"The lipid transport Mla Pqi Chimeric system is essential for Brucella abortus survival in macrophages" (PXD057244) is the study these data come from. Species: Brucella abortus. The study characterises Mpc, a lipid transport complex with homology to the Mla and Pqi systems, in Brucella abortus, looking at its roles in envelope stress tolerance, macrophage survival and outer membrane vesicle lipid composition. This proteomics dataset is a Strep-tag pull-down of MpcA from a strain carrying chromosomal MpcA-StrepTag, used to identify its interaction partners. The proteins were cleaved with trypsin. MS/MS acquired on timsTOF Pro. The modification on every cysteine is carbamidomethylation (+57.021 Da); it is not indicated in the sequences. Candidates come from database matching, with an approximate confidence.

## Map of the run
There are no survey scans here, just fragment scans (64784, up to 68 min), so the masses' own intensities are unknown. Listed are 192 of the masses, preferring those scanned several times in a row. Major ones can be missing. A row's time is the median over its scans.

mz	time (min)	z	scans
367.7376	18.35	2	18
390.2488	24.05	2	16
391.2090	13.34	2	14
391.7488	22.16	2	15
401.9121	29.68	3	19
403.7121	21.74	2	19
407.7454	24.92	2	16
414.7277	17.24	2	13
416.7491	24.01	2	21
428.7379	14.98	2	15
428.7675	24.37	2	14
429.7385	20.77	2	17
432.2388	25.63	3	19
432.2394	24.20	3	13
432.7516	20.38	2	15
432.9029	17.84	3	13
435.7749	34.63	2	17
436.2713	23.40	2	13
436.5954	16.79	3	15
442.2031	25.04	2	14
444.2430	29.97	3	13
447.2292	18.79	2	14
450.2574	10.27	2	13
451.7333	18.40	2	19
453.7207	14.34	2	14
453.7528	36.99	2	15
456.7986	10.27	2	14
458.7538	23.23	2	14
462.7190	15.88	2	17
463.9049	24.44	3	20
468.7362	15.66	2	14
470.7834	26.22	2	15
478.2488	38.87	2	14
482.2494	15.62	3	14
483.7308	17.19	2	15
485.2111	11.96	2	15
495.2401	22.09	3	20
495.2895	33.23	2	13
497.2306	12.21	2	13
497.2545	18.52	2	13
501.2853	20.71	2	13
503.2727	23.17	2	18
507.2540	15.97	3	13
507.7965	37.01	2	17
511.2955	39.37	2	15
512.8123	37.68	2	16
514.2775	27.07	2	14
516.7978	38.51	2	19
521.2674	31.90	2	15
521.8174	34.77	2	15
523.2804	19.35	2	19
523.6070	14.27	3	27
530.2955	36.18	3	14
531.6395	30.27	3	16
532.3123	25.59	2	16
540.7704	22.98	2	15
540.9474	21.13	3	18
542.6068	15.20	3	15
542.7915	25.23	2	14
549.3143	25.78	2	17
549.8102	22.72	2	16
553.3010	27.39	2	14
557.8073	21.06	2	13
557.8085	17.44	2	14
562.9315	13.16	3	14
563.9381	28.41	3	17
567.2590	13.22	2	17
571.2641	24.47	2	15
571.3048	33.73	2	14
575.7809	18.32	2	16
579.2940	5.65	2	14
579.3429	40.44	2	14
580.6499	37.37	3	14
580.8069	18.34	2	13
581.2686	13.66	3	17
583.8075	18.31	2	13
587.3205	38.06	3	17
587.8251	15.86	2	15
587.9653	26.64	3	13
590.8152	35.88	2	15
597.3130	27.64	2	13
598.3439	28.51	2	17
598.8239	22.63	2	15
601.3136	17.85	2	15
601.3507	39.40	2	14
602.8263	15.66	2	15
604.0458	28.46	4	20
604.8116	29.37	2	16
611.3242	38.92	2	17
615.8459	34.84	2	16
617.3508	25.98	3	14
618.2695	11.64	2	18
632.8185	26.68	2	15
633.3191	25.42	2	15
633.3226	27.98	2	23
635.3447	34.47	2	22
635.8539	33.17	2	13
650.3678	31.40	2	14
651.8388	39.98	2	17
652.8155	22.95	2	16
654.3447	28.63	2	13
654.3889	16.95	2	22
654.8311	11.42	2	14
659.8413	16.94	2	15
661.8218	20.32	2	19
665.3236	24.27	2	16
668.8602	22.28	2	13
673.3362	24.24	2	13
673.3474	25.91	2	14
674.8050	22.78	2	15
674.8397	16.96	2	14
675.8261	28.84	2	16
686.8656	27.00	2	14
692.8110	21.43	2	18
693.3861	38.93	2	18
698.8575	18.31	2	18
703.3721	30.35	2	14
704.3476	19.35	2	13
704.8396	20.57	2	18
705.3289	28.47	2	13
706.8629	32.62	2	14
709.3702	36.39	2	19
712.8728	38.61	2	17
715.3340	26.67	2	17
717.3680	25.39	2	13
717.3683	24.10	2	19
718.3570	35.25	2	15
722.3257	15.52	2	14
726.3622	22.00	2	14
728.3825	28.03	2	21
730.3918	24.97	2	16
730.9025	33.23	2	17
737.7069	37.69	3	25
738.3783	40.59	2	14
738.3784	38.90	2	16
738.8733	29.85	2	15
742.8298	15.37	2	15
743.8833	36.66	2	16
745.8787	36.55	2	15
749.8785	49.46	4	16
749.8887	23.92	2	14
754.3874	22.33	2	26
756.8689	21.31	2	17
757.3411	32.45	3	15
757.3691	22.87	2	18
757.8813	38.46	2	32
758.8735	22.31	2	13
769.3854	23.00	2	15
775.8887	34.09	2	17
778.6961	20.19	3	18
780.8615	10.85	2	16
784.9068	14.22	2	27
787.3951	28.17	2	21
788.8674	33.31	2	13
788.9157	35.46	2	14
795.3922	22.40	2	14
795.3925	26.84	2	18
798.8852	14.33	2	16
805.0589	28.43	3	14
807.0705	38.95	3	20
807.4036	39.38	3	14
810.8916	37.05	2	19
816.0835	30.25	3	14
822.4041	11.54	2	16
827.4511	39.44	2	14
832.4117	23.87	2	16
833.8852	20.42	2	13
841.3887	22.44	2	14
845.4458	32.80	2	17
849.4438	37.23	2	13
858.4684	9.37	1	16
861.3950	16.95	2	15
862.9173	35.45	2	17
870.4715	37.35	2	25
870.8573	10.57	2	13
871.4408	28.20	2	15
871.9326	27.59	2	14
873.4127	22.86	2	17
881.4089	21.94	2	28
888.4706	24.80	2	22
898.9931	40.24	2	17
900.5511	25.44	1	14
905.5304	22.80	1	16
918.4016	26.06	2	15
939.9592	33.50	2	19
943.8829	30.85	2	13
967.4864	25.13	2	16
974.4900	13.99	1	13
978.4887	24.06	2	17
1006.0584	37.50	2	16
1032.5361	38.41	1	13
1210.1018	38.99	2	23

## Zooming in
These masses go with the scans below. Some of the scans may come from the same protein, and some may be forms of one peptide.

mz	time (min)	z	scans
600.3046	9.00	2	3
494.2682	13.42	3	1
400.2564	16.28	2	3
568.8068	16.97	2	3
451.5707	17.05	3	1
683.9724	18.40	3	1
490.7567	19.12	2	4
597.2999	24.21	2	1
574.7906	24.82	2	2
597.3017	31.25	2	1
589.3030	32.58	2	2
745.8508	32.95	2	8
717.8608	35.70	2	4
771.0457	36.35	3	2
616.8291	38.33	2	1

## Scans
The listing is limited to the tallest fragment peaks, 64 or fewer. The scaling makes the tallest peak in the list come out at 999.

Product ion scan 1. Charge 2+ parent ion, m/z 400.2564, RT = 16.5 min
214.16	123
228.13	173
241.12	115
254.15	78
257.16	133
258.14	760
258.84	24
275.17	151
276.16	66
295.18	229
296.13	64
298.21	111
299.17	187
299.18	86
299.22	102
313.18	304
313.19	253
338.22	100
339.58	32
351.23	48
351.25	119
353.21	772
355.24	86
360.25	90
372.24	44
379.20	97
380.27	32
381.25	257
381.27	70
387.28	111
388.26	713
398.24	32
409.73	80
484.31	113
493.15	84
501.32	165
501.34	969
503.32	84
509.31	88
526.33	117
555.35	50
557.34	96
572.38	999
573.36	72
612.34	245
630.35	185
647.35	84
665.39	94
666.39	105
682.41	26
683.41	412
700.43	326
Ion assignments: 275.17 -> y2 +QK; 388.26 -> y3 +I; 501.34 -> y4 +L; 572.38 -> y5 +A; 700.43 -> y6 +Q; 228.13 -> b2 +VQ; 299.17 -> b3 +A; 258.14 -> y2-NH3; 484.31 -> y4-NH3; 555.35 -> y5-NH3; 683.41 -> y6-NH3; 298.21 -> internal ALI; 313.19 -> internal QAL
Suggested sequence: VQALIQK (near certain)
Protein: aldehyde dehydrogenase (NAD(+)) (BruAb2_0555, Q578G2)

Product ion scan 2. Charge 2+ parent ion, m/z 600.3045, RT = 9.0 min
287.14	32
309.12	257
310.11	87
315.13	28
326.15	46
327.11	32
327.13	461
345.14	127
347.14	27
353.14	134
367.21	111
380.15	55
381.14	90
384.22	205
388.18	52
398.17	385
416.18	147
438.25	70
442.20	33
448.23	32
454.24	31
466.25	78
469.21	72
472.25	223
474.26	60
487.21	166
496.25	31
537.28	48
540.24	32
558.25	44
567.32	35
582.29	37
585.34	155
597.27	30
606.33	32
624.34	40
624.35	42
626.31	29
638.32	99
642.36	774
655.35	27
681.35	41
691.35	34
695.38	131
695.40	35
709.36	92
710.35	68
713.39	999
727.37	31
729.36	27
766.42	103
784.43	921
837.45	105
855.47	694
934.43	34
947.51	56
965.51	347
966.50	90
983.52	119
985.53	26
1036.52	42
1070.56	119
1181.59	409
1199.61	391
Ion assignments: 472.25 -> y4; 585.34 -> y5 +L; 642.36 -> y6 +G; 713.39 -> y7 +A; 784.43 -> y8 +A; 855.47 -> y9 +A; 983.52 -> y10 +Q; 1070.56 -> y11 +S; 345.14 -> b3 +ESQ; 416.18 -> b4 +A; 487.21 -> b5 +A; 558.25 -> b6 +A; 367.21 -> y3-H2O; 454.24 -> y4-H2O; 567.32 -> y5-H2O; 624.34 -> y6-H2O; 695.38 -> y7-H2O; 766.42 -> y8-H2O; 837.45 -> y9-H2O; 965.51 -> y10-H2O; 966.50 -> y10-NH3; 327.13 -> b3-H2O; 398.17 -> b4-H2O; 469.21 -> b5-H2O; 540.24 -> b6-H2O; 597.27 -> b7-H2O; 710.35 -> b8-H2O; 934.43 -> b10-H2O; 388.18 -> a4; 1199.61 -> p; 326.15 -> internal SHT
Suggested sequence: ESQAAAGLSHTK (near certain)
Protein: aldehyde dehydrogenase (NAD(+)) (BruAb2_0555, Q578G2)

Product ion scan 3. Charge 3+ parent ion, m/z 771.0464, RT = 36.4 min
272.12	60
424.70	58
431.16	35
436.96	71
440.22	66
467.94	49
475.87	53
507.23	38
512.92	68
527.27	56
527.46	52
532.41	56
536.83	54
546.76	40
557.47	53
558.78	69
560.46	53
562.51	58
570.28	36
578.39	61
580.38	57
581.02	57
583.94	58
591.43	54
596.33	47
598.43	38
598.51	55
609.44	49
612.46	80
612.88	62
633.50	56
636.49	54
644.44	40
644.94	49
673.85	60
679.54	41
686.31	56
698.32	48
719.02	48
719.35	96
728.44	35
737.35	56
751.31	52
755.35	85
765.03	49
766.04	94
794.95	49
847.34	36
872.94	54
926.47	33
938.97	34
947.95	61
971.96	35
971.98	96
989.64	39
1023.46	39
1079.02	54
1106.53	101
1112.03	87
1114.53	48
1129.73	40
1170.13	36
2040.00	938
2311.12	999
Ion assignments: 971.98 -> y18^2; 2040.00 -> y19 +P; 719.02 -> y20^3 +D; 1106.53 -> y21^2 +G; 272.12 -> b3 +VGD; 440.22 -> b5 +PA; 737.35 -> b15^2; 2311.12 -> p; 719.35 -> y20^3+i
Suggested sequence: VGDPAQEGDHIGPLSSSIQFEK (toss-up)
Protein: aldehyde dehydrogenase (NAD(+)) (BruAb2_0555, Q578G2), if the peptide is right

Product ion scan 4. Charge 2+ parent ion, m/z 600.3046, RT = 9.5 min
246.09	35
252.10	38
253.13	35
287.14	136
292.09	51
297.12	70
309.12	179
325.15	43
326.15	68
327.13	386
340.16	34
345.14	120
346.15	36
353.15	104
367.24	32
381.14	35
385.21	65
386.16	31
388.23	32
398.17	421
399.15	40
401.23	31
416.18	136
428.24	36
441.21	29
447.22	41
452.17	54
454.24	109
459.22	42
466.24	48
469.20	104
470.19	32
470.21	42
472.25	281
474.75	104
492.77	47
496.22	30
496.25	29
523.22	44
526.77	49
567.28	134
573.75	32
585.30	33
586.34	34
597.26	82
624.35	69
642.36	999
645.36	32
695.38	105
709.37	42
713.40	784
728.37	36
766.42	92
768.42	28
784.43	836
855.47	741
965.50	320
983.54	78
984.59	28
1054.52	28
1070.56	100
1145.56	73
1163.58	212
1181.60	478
The same precursor as scan 2 and at about the same time. The peaks in common include scan 2's b4, y4, y6, y7, y8, y9, y10 and y11.
Ion assignments: 385.21 -> y3 +HTK; 472.25 -> y4 +S; 642.36 -> y6 +GL; 713.40 -> y7 +A; 784.43 -> y8 +A; 855.47 -> y9 +A; 428.24 -> y9^2; 983.54 -> y10 +Q; 1070.56 -> y11 +S; 345.14 -> b3 +ESQ; 416.18 -> b4 +A; 454.24 -> y4-H2O; 624.35 -> y6-H2O; 695.38 -> y7-H2O; 766.42 -> y8-H2O; 965.50 -> y10-H2O; 526.77 -> y11-H2O^2; 327.13 -> b3-H2O; 398.17 -> b4-H2O; 399.15 -> b4-NH3; 469.20 -> b5-H2O; 470.19 -> b5-NH3; 597.26 -> b7-H2O; 287.14 -> internal SQA
Suggested sequence: ESQAAAGLSHTK (near certain)
Protein: aldehyde dehydrogenase (NAD(+)) (BruAb2_0555, Q578G2)

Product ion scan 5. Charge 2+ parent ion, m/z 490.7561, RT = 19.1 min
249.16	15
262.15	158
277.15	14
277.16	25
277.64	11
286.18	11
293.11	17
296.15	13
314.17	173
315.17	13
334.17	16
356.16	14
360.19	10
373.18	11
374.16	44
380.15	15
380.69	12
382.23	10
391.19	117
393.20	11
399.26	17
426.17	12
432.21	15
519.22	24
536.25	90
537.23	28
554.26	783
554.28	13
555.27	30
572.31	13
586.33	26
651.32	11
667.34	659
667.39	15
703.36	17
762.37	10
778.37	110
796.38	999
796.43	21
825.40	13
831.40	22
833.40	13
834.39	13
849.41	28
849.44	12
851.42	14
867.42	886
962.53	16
Ion assignments: 262.15 -> y2 +SR; 391.19 -> y3 +E; 554.26 -> y4 +Y; 667.34 -> y5 +I; 334.17 -> y5^2; 796.38 -> y6 +E; 867.42 -> y7 +A; 314.17 -> b3 +IAE; 373.18 -> y3-H2O; 374.16 -> y3-NH3; 536.25 -> y4-H2O; 537.23 -> y4-NH3; 778.37 -> y6-H2O; 849.41 -> y7-H2O; 572.31 -> b5-H2O; 286.18 -> a3; 277.16 -> internal IY; 380.15 -> internal YES
Suggested sequence: IAEIYESR (near certain)
Protein: aldehyde dehydrogenase (NAD(+)) (BruAb2_0555, Q578G2)

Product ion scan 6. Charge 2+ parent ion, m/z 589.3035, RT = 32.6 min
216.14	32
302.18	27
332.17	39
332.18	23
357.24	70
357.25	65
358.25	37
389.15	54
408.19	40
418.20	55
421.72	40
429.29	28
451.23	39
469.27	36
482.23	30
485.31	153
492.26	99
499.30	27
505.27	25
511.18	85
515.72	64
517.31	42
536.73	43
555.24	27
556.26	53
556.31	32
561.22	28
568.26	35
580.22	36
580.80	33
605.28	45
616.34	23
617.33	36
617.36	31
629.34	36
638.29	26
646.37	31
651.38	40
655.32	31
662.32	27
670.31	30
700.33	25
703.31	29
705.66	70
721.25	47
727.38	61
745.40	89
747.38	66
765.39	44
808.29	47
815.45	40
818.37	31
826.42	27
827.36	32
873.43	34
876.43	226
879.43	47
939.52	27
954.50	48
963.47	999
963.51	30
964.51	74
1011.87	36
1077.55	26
Ion assignments: 357.25 -> y3 +PIK; 485.31 -> y5 +GA; 616.34 -> y6 +M; 745.40 -> y7 +E; 876.43 -> y8 +M; 963.47 -> y9 +S; 482.23 -> y9^2; 302.18 -> b3 +TIS; 727.38 -> y7-H2O; 580.80 -> p-NH3^2; 332.17 -> internal ISM; 389.15 -> internal EMGA
Suggested sequence: TISMEMGAPIK (near certain)
Protein: aldehyde dehydrogenase (NAD(+)) (BruAb2_0555, Q578G2)

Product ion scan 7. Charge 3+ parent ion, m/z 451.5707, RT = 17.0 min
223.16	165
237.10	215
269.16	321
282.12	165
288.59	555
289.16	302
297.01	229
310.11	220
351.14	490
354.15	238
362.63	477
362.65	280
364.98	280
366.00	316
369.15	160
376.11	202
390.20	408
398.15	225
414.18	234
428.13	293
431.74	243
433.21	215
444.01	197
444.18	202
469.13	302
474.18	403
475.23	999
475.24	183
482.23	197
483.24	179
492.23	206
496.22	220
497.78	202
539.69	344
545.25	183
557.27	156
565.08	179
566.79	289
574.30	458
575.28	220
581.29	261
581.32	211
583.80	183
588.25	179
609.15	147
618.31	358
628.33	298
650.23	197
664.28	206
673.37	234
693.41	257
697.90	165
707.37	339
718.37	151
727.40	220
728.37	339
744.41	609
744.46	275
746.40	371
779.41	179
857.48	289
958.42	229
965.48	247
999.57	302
Ion assignments: 289.16 -> y2 +NR; 475.23 -> y4 +GE; 574.30 -> y5 +V; 673.37 -> y6 +V; 744.41 -> y7 +A; 857.48 -> y8 +I; 497.78 -> y9^2 +H; 583.80 -> y11^2 +GD; 496.22 -> b5; 779.41 -> b8 +IAV; 557.27 -> y5-NH3; 575.28 -> y11-NH3^2; 618.31 -> y12-H2O^2
Suggested sequence: VSGDHIAVVGENR (near certain)
Protein: DNA topoisomerase 4 subunit A (parC, Q57DZ5)

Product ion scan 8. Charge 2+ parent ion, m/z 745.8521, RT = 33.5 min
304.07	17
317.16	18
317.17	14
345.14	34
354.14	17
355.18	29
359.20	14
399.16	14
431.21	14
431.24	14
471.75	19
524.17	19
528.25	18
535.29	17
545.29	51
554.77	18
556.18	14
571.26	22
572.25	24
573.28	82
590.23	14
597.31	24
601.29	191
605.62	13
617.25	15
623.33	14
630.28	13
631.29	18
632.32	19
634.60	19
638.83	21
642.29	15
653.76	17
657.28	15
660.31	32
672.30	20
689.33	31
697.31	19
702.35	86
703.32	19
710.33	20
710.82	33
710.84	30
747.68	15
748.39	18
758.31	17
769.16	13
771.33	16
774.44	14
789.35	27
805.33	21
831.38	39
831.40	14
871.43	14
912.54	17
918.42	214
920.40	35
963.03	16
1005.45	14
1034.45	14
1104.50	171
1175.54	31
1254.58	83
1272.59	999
Ion assignments: 601.29 -> y5; 702.35 -> y6 +T; 831.38 -> y7 +E; 918.42 -> y8 +S; 1104.50 -> y9 +W; 1175.54 -> y10 +A; 1272.59 -> y11 +P; 710.33 -> y12^2 +F; 573.28 -> b5; 660.31 -> b6 +S; 789.35 -> b7 +E; 1254.58 -> y11-H2O; 642.29 -> b6-H2O; 771.33 -> b7-H2O; 545.29 -> a5; 632.32 -> a6; 672.30 -> internal PAWSET; 710.82 -> y12^2+i
Suggested sequence: AFPAWSETPAEER (near certain)
Protein: aldehyde dehydrogenase (NAD(+)) (BruAb2_0555, Q578G2)

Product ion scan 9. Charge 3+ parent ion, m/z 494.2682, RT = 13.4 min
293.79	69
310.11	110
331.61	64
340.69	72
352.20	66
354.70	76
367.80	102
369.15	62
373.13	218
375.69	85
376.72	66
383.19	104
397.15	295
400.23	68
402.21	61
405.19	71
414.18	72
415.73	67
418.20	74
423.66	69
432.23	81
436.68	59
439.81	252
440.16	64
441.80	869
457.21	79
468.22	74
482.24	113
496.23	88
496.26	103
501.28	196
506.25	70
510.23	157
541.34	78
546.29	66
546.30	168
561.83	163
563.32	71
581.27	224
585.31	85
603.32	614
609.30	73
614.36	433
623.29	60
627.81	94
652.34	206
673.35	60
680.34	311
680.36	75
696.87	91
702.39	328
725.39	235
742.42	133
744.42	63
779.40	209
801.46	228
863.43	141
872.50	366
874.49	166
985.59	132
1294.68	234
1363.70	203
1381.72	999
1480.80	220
Against scan 7, the neutral mass is about 128.09 Da heavier. Recurring here: that scan's b8. Moved by the same mass: that scan's y4 to 603.32 (y5 here), y5 to 702.39 (y6 here), y6 to 801.46 (y7 here), y7 to 872.50 (y8 here), y8 to 985.59 (y9 here).
Ion assignments: 546.30 -> y4; 603.32 -> y5 +G; 702.39 -> y6 +V; 801.46 -> y7 +V; 872.50 -> y8 +A; 985.59 -> y9 +I; 561.83 -> y10^2 +H; 1294.68 -> y12 +GD; 432.23 -> y12^3; 1381.72 -> y13 +S; 609.30 -> b6; 680.34 -> b7 +A; 779.40 -> b8 +V; 400.23 -> y3-NH3; 585.31 -> y5-H2O; 1363.70 -> y13-H2O; 652.34 -> a7; 310.11 -> internal GDH; 397.15 -> internal SGDH
Suggested sequence: VSGDHIAVVGENRK (near certain)
Protein: DNA topoisomerase 4 subunit A (parC, Q57DZ5)

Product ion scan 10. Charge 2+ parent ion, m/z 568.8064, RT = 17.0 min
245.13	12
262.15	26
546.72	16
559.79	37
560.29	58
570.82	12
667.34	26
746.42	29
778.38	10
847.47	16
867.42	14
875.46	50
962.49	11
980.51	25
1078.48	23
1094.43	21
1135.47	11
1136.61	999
Compared with scan 5, the neutral mass is about 156.10 Da heavier. Shared peaks include scan 5's y2, y5 and y7.
Ion assignments: 262.15 -> y2 +SR; 667.34 -> y5 +IYE; 867.42 -> y7 +AE; 980.51 -> y8 +I; 746.42 -> b6; 875.46 -> b7 +E; 962.49 -> b8 +S; 245.13 -> y2-NH3; 778.38 -> y6-H2O; 847.47 -> a7; 559.79 -> p-H2O^2; 560.29 -> p-NH3^2; 1136.61 -> p
Suggested sequence: RIAEIYESR (near certain)
Protein: aldehyde dehydrogenase (NAD(+)) (BruAb2_0555, Q578G2)

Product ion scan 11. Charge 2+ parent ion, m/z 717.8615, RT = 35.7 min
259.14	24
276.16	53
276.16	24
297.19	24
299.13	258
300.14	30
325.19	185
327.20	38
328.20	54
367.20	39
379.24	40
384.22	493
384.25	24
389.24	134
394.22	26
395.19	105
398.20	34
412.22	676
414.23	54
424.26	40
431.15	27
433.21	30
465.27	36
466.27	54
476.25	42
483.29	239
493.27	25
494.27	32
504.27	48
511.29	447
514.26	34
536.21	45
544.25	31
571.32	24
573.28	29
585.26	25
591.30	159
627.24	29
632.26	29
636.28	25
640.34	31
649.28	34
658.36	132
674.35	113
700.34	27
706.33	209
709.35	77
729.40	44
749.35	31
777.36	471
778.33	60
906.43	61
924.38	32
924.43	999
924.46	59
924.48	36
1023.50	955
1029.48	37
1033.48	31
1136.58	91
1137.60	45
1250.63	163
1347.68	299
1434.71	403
Ion assignments: 276.16 -> y2 +EK; 389.24 -> y3 +L; 504.27 -> y4 +D; 591.30 -> y5 +S; 706.33 -> y6 +D; 777.36 -> y7 +A; 924.43 -> y8 +F; 1023.50 -> y9 +V; 1136.58 -> y10 +I; 1250.63 -> y11 +N; 1347.68 -> y12 +P; 674.35 -> y12^2; 299.13 -> b3 +SPN; 412.22 -> b4 +I; 511.29 -> b5 +V; 658.36 -> b6 +F; 729.40 -> b7 +A; 573.28 -> y5-H2O; 906.43 -> y8-H2O; 395.19 -> b4-NH3; 493.27 -> b5-H2O; 494.27 -> b5-NH3; 640.34 -> b6-H2O; 384.22 -> a4; 483.29 -> a5; 709.35 -> p-NH3^2; 1434.71 -> p; 325.19 -> internal PNI; 327.20 -> internal NIV; 424.26 -> internal PNIV; 571.32 -> internal PNIVF
Suggested sequence: SPNIVFADSDLEK (near certain)
Protein: aldehyde dehydrogenase (NAD(+)) (BruAb2_0555, Q578G2)

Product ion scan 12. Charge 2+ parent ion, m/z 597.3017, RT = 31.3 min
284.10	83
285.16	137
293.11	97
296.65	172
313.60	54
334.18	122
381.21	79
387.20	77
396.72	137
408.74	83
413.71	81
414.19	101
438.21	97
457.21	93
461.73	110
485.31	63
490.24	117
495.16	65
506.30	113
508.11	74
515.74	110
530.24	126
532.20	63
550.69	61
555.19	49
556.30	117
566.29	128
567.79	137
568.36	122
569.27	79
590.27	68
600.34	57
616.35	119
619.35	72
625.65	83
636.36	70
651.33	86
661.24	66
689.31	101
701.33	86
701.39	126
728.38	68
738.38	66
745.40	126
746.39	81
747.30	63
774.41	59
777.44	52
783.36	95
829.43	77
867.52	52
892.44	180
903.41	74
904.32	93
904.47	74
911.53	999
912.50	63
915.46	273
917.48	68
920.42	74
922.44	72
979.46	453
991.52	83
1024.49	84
Compared with scan 6, the neutral mass is about 16.00 Da heavier. The peaks in common include scan 6's y5, y6 and y7. Moved by the same mass, divided by the ion's charge: scan 6's y8 to 892.44, y9 to 979.46, y9^2 to 490.24.
Ion assignments: 485.31 -> y5; 616.35 -> y6 +M; 745.40 -> y7 +E; 892.44 -> y8 +M[Oxidation]; 979.46 -> y9 +S; 490.24 -> y9^2; 728.38 -> y7-NH3; 438.21 -> y8-NH3^2; 915.46 -> y9-CH4SO
Suggested sequence: TISM[Oxidation]EMGAPIK (very likely)
Protein: aldehyde dehydrogenase (NAD(+)) (BruAb2_0555, Q578G2)

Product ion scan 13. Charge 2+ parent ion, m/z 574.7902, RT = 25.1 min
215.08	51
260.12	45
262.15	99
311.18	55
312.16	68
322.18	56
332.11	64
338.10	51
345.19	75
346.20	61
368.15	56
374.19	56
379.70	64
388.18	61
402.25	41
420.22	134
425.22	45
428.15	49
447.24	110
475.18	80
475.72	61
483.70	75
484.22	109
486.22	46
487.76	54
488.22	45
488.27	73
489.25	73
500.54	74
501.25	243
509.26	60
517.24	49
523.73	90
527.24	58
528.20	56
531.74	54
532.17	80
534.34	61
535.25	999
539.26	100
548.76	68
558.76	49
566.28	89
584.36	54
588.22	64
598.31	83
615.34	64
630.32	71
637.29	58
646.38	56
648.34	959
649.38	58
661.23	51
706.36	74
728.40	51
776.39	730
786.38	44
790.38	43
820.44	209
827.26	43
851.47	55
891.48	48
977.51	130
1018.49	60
Ion assignments: 262.15 -> y2 +SR; 420.22 -> y4 +GT; 535.25 -> y5 +N[Deamidated]; 648.34 -> y6 +I; 776.39 -> y7 +Q; 501.25 -> b5; 786.38 -> b8 +IN[Deamidated]G; 345.19 -> y3-H2O; 517.24 -> y5-H2O; 630.32 -> y6-H2O; 379.70 -> y7-H2O^2; 484.22 -> b5-NH3; 566.28 -> p-NH3^2
Suggested sequence: AGMIQIN[Deamidated]GTSR (near certain)
Protein: aldehyde dehydrogenase (NAD(+)) (BruAb2_0555, Q578G2)

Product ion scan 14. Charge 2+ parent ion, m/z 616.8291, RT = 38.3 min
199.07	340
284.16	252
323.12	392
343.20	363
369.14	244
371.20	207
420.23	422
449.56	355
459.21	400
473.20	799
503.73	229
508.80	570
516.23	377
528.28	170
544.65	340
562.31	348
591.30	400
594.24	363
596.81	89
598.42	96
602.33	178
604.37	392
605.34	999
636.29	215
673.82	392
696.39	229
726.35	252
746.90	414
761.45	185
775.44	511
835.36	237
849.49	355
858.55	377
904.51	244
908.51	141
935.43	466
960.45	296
Ion assignments: 420.23 -> y4; 508.80 -> y10^2; 459.21 -> b4; 516.23 -> b5 +G; 199.07 -> b2-H2O
Suggested sequence: TDLEGLLASGTR (very likely)
Protein: DNA topoisomerase 4 subunit A (parC, Q57DZ5)

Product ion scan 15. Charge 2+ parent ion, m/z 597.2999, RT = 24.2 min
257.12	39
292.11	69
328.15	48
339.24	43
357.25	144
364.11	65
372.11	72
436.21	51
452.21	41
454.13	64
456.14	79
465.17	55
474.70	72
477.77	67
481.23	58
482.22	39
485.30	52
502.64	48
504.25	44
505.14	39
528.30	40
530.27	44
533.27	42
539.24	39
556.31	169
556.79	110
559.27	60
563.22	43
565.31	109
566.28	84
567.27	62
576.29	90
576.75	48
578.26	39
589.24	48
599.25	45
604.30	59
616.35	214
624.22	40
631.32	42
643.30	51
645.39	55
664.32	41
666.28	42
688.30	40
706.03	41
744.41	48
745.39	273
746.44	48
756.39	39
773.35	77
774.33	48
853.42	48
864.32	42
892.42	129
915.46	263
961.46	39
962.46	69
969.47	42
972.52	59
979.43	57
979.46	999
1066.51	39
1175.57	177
Same precursor as scan 12, but 7 min earlier. Recurring here: that scan's y6, y7, y8 and y9.
Ion assignments: 357.25 -> y3 +PIK; 616.35 -> y6 +MGA; 745.39 -> y7 +E; 892.42 -> y8 +M[Oxidation]; 979.46 -> y9 +S; 339.24 -> y3-H2O; 915.46 -> y9-CH4SO; 961.46 -> y9-H2O; 481.23 -> y9-H2O^2; 773.35 -> b8-CH4SO; 364.11 -> internal SM[Oxidation]E
Suggested sequence: TISM[Oxidation]EMGAPIK (near certain)
Protein: aldehyde dehydrogenase (NAD(+)) (BruAb2_0555, Q578G2)

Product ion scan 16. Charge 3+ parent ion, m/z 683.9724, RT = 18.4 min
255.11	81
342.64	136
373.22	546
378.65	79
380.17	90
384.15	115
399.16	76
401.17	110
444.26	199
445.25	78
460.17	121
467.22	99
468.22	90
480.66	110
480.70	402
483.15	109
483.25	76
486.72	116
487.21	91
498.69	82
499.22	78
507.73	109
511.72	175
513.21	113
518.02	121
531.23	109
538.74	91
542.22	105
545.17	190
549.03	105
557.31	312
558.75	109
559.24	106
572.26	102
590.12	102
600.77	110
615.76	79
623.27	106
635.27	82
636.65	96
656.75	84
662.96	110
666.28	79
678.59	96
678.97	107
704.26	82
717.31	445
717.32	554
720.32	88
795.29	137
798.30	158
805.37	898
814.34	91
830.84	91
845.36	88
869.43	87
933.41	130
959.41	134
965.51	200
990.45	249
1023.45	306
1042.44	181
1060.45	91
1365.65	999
Ion assignments: 373.22 -> y3 +PTR; 444.26 -> y4 +A; 805.37 -> y7 +SCN; 933.41 -> y8 +Q; 467.22 -> y8^2; 990.45 -> y9 +G; 845.36 -> b7; 959.41 -> b8 +N; 1060.45 -> b9 +T; 559.24 -> b10^2 +G; 623.27 -> b11^2 +Q; 486.72 -> y9-H2O^2; 487.21 -> y9-NH3^2; 1042.44 -> b9-H2O; 830.84 -> b15-NH3^2
Suggested sequence: SLAHCFENTGQSCNAPTR (very likely)
Protein: aldehyde dehydrogenase (NAD(+)) (BruAb2_0555, Q578G2)

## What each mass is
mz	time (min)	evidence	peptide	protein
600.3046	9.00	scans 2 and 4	ESQAAAGLSHTK	aldehyde dehydrogenase (NAD(+)) (Q578G2)
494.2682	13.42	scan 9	VSGDHIAVVGENRK	parC
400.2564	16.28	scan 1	VQALIQK	aldehyde dehydrogenase (NAD(+)) (Q578G2)
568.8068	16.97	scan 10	RIAEIYESR	aldehyde dehydrogenase (NAD(+)) (Q578G2)
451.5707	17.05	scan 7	VSGDHIAVVGENR	parC
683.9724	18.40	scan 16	SLAHCFENTGQSCNAPTR	aldehyde dehydrogenase (NAD(+)) (Q578G2)
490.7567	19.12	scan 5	IAEIYESR	aldehyde dehydrogenase (NAD(+)) (Q578G2)
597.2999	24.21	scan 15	TISM[Oxidation]EMGAPIK	aldehyde dehydrogenase (NAD(+)) (Q578G2)
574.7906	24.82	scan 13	AGMIQIN[Deamidated]GTSR	aldehyde dehydrogenase (NAD(+)) (Q578G2)
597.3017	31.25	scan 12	TISM[Oxidation]EMGAPIK	aldehyde dehydrogenase (NAD(+)) (Q578G2)
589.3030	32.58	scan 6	TISMEMGAPIK	aldehyde dehydrogenase (NAD(+)) (Q578G2)
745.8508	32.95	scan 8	AFPAWSETPAEER	aldehyde dehydrogenase (NAD(+)) (Q578G2)
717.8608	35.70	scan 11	SPNIVFADSDLEK	aldehyde dehydrogenase (NAD(+)) (Q578G2)
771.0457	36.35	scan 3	VGDPAQEGDHIGPLSSSIQFEK (uncertain)	aldehyde dehydrogenase (NAD(+)) (Q578G2), if the peptide is right
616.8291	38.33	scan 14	TDLEGLLASGTR	parC

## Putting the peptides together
- Scans 1, 2, 4, 5, 6, 8, 10, 11, 12, 13, 15 and 16: 9 peptides of aldehyde dehydrogenase (NAD(+)) (BruAb2_0555, Q578G2). These scans cover residues 30-42, 48-56, 63-73, 77-88, 230-242, 247-264, 310-316 and 408-418 of its 452 residues. Scan 3 may belong here too.
- Scans 7, 9 and 14: 3 peptides of DNA topoisomerase 4 subunit A (parC, Q57DZ5). These scans cover residues 479-490 and 676-689 of its 770 residues.